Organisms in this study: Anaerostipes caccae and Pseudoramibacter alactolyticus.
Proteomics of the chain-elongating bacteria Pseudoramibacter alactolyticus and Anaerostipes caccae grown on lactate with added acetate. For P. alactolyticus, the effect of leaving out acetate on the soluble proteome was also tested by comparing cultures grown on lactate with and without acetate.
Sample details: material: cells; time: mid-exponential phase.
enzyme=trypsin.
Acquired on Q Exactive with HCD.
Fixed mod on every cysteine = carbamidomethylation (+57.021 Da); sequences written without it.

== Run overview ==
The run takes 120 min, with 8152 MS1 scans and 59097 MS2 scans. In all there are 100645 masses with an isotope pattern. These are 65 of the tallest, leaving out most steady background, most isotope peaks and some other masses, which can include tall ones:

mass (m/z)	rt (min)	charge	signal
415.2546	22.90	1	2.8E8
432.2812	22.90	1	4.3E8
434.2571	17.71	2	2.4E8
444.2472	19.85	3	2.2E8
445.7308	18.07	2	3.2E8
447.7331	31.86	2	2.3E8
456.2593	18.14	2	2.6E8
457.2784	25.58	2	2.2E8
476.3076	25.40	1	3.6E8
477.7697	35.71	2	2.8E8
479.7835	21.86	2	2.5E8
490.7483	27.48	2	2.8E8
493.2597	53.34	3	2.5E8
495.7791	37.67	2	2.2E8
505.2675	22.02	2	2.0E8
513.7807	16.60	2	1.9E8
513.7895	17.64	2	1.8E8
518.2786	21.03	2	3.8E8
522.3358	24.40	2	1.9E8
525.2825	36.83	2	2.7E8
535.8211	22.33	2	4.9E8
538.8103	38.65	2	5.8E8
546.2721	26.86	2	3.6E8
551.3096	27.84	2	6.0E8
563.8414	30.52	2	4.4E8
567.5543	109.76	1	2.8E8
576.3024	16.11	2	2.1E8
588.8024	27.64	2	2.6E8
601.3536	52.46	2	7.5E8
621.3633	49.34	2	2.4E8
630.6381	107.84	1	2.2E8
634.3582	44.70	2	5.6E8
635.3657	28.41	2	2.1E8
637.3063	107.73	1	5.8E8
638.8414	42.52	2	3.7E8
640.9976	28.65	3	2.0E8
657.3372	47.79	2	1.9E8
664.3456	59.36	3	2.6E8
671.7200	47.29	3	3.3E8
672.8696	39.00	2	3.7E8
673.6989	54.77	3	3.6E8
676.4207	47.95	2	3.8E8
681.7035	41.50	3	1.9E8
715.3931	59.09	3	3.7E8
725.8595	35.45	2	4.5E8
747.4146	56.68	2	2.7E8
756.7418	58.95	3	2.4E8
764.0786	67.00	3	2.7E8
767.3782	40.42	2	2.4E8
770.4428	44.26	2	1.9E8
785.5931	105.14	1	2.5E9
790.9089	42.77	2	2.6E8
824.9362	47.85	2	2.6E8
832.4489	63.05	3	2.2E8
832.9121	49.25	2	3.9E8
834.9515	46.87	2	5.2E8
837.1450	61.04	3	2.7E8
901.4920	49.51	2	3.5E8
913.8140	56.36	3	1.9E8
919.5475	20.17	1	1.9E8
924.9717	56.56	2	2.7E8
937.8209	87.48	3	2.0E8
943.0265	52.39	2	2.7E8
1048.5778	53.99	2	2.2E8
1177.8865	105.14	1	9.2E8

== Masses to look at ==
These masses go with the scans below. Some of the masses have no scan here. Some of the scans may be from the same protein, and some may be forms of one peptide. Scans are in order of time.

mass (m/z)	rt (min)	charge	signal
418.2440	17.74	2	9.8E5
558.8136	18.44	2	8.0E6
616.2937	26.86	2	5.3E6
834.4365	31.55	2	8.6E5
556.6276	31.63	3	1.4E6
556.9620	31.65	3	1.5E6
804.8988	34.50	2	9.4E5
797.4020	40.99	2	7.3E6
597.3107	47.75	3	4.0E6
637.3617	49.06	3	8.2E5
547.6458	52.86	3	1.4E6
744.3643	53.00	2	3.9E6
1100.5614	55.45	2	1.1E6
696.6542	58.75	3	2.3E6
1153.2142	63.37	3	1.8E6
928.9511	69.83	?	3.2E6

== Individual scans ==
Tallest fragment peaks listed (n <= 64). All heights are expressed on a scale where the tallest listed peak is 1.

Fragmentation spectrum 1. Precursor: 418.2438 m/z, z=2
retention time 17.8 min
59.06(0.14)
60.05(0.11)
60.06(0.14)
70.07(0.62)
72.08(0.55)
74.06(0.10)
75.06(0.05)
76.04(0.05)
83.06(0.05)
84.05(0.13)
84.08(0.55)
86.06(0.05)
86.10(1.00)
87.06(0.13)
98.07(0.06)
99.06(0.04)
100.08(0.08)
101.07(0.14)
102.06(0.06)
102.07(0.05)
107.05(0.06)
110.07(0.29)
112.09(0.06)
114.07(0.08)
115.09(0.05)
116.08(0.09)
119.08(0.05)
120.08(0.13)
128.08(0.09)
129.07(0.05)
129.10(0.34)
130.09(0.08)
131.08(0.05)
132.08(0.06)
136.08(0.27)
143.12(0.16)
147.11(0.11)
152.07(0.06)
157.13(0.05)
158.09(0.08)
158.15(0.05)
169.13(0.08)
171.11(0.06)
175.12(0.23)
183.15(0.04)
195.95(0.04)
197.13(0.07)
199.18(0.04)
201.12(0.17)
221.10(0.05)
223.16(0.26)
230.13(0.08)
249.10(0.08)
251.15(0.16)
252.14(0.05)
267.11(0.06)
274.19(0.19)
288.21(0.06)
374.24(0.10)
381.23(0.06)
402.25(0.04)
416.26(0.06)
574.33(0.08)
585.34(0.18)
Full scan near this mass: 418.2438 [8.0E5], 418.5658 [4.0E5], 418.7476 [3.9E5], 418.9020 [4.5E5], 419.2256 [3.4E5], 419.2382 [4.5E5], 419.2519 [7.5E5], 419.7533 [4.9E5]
Candidates: unassigned

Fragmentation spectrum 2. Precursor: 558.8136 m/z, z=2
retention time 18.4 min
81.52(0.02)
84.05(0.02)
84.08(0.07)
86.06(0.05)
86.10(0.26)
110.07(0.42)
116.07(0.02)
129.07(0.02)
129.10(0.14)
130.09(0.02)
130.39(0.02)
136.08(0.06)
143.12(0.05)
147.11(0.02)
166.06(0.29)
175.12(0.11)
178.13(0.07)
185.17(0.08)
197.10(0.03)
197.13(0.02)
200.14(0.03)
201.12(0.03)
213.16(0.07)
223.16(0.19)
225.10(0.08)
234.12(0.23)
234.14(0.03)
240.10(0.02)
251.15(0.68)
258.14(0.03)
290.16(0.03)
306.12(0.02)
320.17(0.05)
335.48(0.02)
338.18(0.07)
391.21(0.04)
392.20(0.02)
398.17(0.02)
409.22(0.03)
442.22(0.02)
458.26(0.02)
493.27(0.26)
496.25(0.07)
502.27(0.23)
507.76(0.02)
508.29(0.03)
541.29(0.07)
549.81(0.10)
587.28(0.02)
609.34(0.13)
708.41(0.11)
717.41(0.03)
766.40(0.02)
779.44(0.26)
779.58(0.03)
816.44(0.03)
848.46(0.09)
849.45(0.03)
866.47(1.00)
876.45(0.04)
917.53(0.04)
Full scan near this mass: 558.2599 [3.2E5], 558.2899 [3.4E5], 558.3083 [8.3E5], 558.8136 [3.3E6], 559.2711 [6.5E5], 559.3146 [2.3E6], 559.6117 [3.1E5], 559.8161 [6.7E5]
Candidates:
1) LHSAVISYAR 0.99
Fragment ions:
- 86.10: immonium L/I
- 110.07: immonium H
- 136.08: immonium Y
- 175.12: y1+
- 185.17: internal VI-CO
- 197.10: internal HS-CO
- 201.12: internal IS
- 213.16: internal VI
- 223.16: a2+
- 225.10: internal HS
- 251.15: b2+
- 258.14: internal SAV
- 320.17: b3-H2O+
- 338.18: b3+
- 391.21: b4-H2O+
- 392.20: y3-NH3+
- 409.22: b4+
- 493.27: y9-H2O++
- 496.25: y4+
- 502.27: y9++
- 508.29: b5+
- 549.81: precursor-H2O++
- 609.34: y5+
- 708.41: b7+
- 779.44: y7+
- 848.46: y8-H2O+
- 849.45: y8-NH3+
- 866.47: y8+

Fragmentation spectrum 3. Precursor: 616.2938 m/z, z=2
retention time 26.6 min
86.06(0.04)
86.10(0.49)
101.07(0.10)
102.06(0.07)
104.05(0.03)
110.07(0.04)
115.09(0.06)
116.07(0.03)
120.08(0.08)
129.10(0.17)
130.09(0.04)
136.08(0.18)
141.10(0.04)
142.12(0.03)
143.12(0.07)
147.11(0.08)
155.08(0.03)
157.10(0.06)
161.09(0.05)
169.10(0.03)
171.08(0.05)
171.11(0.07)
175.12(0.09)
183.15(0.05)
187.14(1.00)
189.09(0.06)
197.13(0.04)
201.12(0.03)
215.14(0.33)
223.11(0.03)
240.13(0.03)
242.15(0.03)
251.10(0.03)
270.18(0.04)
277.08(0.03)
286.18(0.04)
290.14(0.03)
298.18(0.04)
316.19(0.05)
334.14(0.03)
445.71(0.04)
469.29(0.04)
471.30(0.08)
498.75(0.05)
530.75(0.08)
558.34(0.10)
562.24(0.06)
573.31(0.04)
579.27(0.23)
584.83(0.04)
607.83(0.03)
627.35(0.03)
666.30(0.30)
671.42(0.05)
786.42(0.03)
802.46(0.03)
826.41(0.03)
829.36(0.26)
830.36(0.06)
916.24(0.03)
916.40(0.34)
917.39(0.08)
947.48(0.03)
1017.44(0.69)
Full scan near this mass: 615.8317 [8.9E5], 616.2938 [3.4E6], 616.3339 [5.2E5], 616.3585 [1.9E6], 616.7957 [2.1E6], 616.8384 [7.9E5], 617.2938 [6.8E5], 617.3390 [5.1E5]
Candidates:
1) TLTSYSPCFR 0.99
Fragment ions:
- 86.10: immonium L/I
- 120.08: immonium F
- 136.08: immonium Y
- 161.09: internal TS-CO
- 171.08: internal TS-H2O
- 175.12: y1+
- 187.14: a2+
- 189.09: internal TS
- 197.13: b2-H2O+
- 215.14: b2+
- 223.11: internal SY-CO
- 251.10: internal SY
- 298.18: b3-H2O+
- 316.19: b3+
- 562.24: y4-NH3+
- 579.27: y4+
- 666.30: y5+
- 829.36: y6+
- 916.40: y7+
- 1017.44: y8+

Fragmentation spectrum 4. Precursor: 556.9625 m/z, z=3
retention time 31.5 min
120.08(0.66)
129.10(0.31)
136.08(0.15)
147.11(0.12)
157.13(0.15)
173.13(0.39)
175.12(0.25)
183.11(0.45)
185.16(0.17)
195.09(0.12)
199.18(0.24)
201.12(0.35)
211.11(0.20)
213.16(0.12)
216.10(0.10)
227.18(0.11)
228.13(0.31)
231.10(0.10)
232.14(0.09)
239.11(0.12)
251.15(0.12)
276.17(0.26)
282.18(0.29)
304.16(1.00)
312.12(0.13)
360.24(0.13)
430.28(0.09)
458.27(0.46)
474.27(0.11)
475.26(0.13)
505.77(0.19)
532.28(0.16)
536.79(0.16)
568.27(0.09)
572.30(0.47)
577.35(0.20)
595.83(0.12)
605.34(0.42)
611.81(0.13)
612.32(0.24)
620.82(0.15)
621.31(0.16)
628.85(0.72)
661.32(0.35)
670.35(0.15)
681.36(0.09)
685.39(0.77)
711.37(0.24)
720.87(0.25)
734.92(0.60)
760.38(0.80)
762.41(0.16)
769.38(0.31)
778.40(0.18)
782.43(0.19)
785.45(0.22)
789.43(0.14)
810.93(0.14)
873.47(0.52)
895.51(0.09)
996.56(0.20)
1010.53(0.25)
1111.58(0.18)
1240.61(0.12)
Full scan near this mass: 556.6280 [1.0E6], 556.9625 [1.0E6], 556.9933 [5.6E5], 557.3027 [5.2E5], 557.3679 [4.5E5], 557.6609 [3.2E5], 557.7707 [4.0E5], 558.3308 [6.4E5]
Candidates:
1) LNTVETHLVEIDER with an M+1 precursor 0.99
Fragment ions:
- 175.12: y1+
- 211.11: b2-NH3+
- 228.13: b2+
- 304.16: y2+
- 505.77: y8++
- 532.28: y4+
- 611.81: y10-H2O++
- 620.82: y10++
- 661.32: y5+
- 670.35: y11++
- 720.87: y12++
- 760.38: y6+
- 769.38: y13-NH3++
- 873.47: y7+
- 1010.53: y8+
- 1111.58: y9+
- 1240.61: y10+

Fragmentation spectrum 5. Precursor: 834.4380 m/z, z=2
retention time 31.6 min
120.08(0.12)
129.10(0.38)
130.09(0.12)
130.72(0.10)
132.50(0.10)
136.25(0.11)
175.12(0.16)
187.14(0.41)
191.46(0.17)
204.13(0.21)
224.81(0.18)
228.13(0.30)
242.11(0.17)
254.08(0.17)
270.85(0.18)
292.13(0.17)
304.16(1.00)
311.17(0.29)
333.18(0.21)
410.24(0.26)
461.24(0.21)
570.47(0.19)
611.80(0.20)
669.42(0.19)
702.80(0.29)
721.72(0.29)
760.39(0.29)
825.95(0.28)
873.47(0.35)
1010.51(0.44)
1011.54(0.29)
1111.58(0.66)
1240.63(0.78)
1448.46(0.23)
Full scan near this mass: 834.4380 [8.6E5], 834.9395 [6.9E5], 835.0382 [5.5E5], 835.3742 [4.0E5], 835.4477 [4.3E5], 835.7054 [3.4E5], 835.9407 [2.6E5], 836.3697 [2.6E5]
Candidates:
1) LNTVETHLVEIDER 0.99
Fragment ions:
- 175.12: y1+
- 228.13: b2+
- 304.16: y2+
- 311.17: b3-H2O+
- 410.24: b4-H2O+
- 611.80: y10-H2O++
- 760.39: y6+
- 873.47: y7+
- 1010.51: y8+
- 1111.58: y9+
- 1240.63: y10+

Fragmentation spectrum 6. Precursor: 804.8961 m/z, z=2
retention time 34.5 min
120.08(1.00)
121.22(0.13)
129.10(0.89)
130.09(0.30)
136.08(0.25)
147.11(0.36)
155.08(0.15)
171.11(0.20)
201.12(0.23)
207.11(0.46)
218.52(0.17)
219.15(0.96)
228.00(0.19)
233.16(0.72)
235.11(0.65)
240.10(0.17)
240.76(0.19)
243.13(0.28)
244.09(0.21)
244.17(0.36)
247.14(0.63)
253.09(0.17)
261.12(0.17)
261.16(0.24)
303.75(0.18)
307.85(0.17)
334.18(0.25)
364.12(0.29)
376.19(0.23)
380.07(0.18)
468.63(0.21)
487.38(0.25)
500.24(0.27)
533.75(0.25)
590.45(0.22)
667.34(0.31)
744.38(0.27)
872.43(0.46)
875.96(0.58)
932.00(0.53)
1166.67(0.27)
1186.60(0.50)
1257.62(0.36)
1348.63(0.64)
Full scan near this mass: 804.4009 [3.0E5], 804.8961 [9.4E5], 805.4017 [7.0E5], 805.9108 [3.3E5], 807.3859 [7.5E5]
Candidates:
1) FIDTM[+15.9949]IQEEELPK 0.99
Fragment ions:
- 120.08: immonium F
- 129.10: y1-H2O+
- 130.09: y1-NH3+
- 147.11: y1+
- 233.16: a2+
- 244.17: y2+
- 261.16: b2+
- 364.12: internal DTM[+15.9949]
- 376.19: b3+
- 744.38: y6+
- 872.43: y7+
- 1348.63: y11+

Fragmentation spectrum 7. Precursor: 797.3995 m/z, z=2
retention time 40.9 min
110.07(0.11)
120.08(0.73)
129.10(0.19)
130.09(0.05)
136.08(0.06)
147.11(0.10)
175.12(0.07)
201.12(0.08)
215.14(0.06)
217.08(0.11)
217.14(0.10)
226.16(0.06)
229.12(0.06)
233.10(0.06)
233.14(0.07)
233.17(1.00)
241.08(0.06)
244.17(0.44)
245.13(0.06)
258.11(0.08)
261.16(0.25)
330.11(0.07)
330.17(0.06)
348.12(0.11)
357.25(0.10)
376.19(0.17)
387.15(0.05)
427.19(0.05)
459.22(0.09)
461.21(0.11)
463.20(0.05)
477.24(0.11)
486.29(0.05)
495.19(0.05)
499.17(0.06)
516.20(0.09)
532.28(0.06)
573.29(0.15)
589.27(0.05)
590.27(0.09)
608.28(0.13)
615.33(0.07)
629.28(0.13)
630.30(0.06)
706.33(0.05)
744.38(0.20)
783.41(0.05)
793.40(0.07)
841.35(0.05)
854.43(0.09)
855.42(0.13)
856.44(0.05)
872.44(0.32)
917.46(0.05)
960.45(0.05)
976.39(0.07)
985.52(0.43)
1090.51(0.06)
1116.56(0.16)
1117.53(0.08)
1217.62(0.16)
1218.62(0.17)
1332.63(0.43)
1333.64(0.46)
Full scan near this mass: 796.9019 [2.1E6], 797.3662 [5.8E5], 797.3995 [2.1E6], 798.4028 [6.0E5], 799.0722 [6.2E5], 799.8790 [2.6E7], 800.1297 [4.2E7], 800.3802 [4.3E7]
Candidates:
1) FIDTMIQEEELPK with an M+1 precursor 0.99
Fragment ions:
- 120.08: immonium F
- 129.10: y1-H2O+
- 130.09: y1-NH3+
- 147.11: y1+
- 201.12: internal ID-CO
- 217.08: internal DT
- 217.14: internal MI-CO
- 226.16: y2-H2O+
- 229.12: internal ID
- 233.10: internal TM
- 233.17: a2+
- 244.17: y2+
- 245.13: internal MI
- 258.11: internal QE
- 261.16: b2+
- 330.11: internal DTM-H2O
- 330.17: internal IDT
- 348.12: internal DTM
- 357.25: y3+
- 376.19: b3+
- 459.22: b4-H2O+
- 461.21: internal IDTM
- 477.24: b4+
- 486.29: y4+
- 516.20: internal QEEE
- 590.27: b5-H2O+
- 608.28: b5+
- 615.33: y5+
- 744.38: y6+
- 854.43: y7-H2O+
- 855.42: y7-NH3+
- 872.44: y7+
- 960.45: b8-H2O+
- 985.52: y8+
- 1116.56: y9+
- 1217.62: y10+
- 1218.62: y10+ 13C
- 1332.63: y11+
- 1333.64: y11+ 13C

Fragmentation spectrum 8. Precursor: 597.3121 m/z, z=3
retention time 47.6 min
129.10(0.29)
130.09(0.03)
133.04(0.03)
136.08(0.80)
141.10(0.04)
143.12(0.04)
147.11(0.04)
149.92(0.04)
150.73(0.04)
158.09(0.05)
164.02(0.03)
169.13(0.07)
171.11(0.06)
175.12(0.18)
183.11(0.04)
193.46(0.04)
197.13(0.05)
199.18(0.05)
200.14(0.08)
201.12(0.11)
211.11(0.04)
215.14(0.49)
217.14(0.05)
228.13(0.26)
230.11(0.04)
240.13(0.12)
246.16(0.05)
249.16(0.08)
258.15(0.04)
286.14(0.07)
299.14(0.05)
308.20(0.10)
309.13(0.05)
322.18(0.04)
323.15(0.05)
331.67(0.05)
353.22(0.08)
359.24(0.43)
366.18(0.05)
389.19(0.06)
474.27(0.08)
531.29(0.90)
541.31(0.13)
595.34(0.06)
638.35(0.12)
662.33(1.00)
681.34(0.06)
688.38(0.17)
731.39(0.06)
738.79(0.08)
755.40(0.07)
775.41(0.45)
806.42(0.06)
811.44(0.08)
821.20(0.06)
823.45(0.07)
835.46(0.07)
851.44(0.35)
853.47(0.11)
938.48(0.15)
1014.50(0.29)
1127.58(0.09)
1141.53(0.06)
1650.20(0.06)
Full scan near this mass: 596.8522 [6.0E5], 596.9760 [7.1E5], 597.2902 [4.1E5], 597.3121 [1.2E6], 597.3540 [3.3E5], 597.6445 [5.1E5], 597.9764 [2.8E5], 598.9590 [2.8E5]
Candidates:
1) KVAGQGFYYLMGDIAR with an M+1 precursor 0.98
Fragment ions:
- 136.08: immonium Y
- 141.10: b3-H2O++
- 143.12: internal VA-CO
- 158.09: y1-NH3+
- 171.11: internal VA
- 175.12: y1+
- 228.13: internal VAG
- 246.16: y2+
- 286.14: internal GDI
- 331.67: y6++
- 359.24: y3+
- 474.27: y4+
- 531.29: y5+
- 541.31: b6+
- 662.33: y6+
- 688.38: b7+
- 775.41: y7+
- 823.45: a8+
- 851.44: b8+
- 938.48: y8+
- 1014.50: b9+
- 1127.58: b10+

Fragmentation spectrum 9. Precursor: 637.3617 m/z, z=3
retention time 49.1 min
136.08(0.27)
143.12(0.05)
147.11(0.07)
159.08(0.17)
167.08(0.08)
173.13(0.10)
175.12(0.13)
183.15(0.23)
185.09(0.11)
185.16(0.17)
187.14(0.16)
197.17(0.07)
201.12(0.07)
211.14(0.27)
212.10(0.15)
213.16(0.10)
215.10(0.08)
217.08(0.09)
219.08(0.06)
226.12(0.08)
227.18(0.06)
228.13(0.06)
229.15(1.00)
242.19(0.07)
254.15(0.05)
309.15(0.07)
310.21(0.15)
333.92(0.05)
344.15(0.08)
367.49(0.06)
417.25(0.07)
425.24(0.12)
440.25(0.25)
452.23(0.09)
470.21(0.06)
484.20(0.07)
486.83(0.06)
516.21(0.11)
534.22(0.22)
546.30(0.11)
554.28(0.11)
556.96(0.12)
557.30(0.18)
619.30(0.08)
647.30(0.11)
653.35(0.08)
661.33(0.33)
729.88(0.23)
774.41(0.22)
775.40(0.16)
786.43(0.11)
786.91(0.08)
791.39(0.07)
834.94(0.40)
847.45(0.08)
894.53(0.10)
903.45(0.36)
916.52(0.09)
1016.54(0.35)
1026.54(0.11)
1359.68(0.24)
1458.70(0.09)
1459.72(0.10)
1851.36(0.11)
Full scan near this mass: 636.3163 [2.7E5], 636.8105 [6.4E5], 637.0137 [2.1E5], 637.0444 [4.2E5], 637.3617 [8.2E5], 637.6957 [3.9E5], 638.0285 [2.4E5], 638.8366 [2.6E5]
Candidates:
1) KLPLVDEVLELDEKNR 0.99
Fragment ions:
- 175.12: y1+
- 242.19: b2+
- 310.21: internal PLV
- 344.15: internal VDE
- 417.25: y3+
- 425.24: internal PLVD
- 452.23: y7++
- 546.30: y4+
- 554.28: internal PLVDE
- 556.96: y14+++
- 557.30: y14+++ 13C
- 653.35: internal PLVDEV
- 661.33: y5+
- 729.88: y12++
- 774.41: y6+
- 786.43: y13++
- 834.94: y14++
- 894.53: b8+
- 903.45: y7+
- 1016.54: y8+
- 1359.68: y11+

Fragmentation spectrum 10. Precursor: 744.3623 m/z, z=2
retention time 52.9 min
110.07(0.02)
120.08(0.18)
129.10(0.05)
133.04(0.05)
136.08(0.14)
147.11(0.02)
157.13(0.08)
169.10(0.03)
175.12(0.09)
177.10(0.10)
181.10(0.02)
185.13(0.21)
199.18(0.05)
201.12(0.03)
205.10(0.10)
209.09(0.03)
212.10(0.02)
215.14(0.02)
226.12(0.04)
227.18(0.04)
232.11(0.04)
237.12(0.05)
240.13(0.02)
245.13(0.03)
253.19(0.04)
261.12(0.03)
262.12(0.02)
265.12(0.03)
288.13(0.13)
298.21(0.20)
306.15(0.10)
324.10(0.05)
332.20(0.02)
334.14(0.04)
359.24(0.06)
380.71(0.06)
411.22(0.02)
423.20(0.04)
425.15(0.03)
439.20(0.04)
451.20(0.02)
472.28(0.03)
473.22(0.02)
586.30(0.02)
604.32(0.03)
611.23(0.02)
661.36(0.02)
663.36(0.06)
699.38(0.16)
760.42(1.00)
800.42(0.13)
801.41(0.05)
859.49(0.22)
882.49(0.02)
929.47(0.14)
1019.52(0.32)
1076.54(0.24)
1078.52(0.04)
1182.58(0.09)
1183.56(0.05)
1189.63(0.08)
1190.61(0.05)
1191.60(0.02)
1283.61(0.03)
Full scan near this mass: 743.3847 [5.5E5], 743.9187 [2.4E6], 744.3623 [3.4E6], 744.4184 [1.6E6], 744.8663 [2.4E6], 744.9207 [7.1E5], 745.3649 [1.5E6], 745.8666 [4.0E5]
Candidates:
1) GFTYCVPPFMIR 0.99
Fragment ions:
- 120.08: immonium F
- 133.04: immonium C(cam)
- 136.08: immonium Y
- 175.12: y1+
- 177.10: a2+
- 205.10: b2+
- 237.12: internal TY-CO
- 245.13: internal PF
- 265.12: internal TY
- 288.13: b3-H2O+
- 306.15: b3+
- 324.10: internal YC
- 380.71: y6++
- 425.15: internal TYC
- 451.20: b4-H2O+
- 473.22: internal PPFM
- 586.30: internal PPFMI
- 611.23: b5-H2O+
- 663.36: y5+
- 760.42: y6+
- 859.49: y7+
- 1019.52: y8+
- 1182.58: y9+
Probable co-eluting peptide: ALLLFETPQDALR (2+), giving b2+ 185.13, b3+ 298.21, y3+ 359.24, y6+ 699.38, y7+ 800.42, y8+ 929.47, y9+ 1076.54, y10+ 1189.63

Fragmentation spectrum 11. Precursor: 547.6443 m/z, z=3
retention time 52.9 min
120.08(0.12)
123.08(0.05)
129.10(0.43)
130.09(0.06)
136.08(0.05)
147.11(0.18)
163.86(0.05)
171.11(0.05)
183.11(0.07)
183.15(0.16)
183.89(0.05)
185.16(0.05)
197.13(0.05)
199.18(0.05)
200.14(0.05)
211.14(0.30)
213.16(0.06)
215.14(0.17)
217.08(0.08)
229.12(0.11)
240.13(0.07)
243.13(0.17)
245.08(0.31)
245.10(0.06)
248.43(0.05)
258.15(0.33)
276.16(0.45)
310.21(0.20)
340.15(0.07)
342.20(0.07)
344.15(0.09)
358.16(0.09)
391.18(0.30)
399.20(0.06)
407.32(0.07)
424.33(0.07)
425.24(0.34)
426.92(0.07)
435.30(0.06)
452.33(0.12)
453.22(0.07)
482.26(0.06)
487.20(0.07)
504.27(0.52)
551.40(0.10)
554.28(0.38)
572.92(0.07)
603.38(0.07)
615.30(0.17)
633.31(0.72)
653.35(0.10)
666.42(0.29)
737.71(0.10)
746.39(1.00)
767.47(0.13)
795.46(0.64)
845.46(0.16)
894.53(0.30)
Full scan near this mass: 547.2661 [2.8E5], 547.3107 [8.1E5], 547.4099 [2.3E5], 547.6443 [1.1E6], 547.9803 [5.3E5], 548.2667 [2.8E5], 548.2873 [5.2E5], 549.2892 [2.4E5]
Candidates:
1) KLPLVDEVLELDEK with an M+1 precursor 0.99
Fragment ions:
- 129.10: y1-H2O+
- 130.09: y1-NH3+
- 147.11: y1+
- 183.15: internal LP-CO
- 185.16: internal LV-CO
- 211.14: internal LP
- 213.16: internal LV
- 215.14: internal LE-CO
- 217.08: internal DE-CO
- 229.12: internal EV
- 243.13: internal LE
- 245.08: internal DE
- 258.15: y2-H2O+
- 276.16: y2+
- 310.21: internal PLV
- 340.15: internal ELD-H2O
- 342.20: internal EVL
- 344.15: internal VDE
- 358.16: internal ELD
- 391.18: y3+
- 424.33: a4+
- 425.24: internal PLVD
- 435.30: b4-NH3+
- 452.33: b4+
- 487.20: internal ELDE
- 504.27: y4+
- 551.40: b5+
- 554.28: internal PLVDE
- 615.30: y5-H2O+
- 633.31: y5+
- 653.35: internal PLVDEV
- 666.42: b6+
- 746.39: y6+
- 767.47: a7+
- 795.46: b7+
- 845.46: y7+
- 894.53: b8+

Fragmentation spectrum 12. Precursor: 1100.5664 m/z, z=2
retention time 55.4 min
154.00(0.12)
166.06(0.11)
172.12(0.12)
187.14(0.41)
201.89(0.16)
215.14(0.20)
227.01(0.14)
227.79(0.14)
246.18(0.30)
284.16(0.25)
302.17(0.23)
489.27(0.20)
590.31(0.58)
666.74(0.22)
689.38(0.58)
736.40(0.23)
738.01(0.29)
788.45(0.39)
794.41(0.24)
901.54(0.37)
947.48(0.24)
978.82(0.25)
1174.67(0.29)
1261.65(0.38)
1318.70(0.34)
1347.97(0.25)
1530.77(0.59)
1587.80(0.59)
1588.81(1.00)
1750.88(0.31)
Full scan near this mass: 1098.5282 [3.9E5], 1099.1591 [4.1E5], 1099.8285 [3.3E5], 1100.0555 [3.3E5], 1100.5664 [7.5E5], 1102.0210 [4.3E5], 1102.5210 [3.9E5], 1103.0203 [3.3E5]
Candidates:
1) TLSFYGPDGSCILVVTAGDVK with an M+1 precursor 0.90
Fragment ions:
- 187.14: a2+
- 215.14: b2+
- 246.18: y2+
- 284.16: b3-H2O+
- 302.17: b3+
- 489.27: y5+
- 590.31: y6+
- 689.38: y7+
- 788.45: y8+
- 794.41: y16++
- 901.54: y9+
- 1174.67: y11+
- 1318.70: y13+
- 1530.77: y15+
- 1587.80: y16+
- 1588.81: y16+ 13C
- 1750.88: y17+

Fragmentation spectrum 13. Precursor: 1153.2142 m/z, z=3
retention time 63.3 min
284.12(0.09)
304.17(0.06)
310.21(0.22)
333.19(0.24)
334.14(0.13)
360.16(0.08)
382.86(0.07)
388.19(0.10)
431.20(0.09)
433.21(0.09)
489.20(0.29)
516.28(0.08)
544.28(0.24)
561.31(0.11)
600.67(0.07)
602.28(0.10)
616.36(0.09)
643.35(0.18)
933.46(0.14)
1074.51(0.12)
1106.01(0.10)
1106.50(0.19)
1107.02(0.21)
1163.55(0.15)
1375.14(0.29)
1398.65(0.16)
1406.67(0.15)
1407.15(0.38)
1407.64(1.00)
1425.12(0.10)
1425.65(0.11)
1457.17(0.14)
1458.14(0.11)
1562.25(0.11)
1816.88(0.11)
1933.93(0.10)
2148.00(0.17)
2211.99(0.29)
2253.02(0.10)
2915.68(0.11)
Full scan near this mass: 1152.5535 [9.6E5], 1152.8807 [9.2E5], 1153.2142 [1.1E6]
Candidates:
1) FGEPIVPDFEIPYHTEIM[+15.9949]EN[+0.9840]FSGIDLDSAR with an M+2 precursor 0.85
2) FGEPIVPDFEIPYHTEIM[+15.9949]ENFSGIDLDSAR with an M+3 precursor 0.05
The extra dalton could be deamidation or an isotope peak.
Fragment ions, taking the likeliest candidate:
- 310.21: internal PIV
- 333.19: y3+
- 334.14: b3+
- 360.16: internal PDF
- 431.20: b4+
- 489.20: internal PDFE
- 516.28: a5+
- 544.28: b5+
- 561.31: y5+
- 602.28: internal PDFEI
- 643.35: b6+
- 933.46: y9+
- 1074.51: y19-CH4SO++
- 1106.50: y19++
- 1375.14: y24-CH4SO++
- 1398.65: y24-NH3++
- 1407.15: y24++
- 1407.64: y13-CH4SO+
- 2148.00: y19-CH4SO+
- 2211.99: y19+

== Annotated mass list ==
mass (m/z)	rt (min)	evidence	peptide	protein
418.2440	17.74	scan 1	no label	-
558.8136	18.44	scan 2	LHSAVISYAR	serS
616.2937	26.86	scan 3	TLTSYSPCFR	serS
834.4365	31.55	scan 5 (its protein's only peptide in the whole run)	LNTVETHLVEIDER	t-SNARE coiled-coil homology domain-containing protein (B0M9I2) (rests on one peptide)
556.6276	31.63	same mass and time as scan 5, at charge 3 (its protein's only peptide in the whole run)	LNTVETHLVEIDER	t-SNARE coiled-coil homology domain-containing protein (B0M9I2) (rests on one peptide)
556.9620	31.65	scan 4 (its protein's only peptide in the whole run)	LNTVETHLVEIDER with an M+1 precursor	t-SNARE coiled-coil homology domain-containing protein (B0M9I2) (rests on one peptide)
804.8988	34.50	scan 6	FIDTM[+15.9949]IQEEELPK	serS
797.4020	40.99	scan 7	FIDTMIQEEELPK with an M+1 precursor	serS
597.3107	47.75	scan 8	KVAGQGFYYLMGDIAR with an M+1 precursor	serS
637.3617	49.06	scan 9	KLPLVDEVLELDEKNR	serS
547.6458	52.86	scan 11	KLPLVDEVLELDEK with an M+1 precursor	serS
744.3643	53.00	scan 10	GFTYCVPPFMIR	serS
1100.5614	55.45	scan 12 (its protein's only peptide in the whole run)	TLSFYGPDGSCILVVTAGDVK with an M+1 precursor	YbaK/proline--tRNA ligase associated domain protein (B0MCJ3) (rests on one peptide)
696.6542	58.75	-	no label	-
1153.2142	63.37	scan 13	FGEPIVPDFEIPYHTEIM[+15.9949]EN[+0.9840]FSGIDLDSAR with an M+2 precursor	serS
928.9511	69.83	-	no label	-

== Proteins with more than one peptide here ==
- Scans 2, 3, 6, 7, 8, 9, 10, 11 and 13: 8 peptides of Serine--tRNA ligase (serS, B0MH54, Anaerostipes caccae). These scans cover residues 26-41, 131-186, 193-204 and 243-265 of its 425 residues.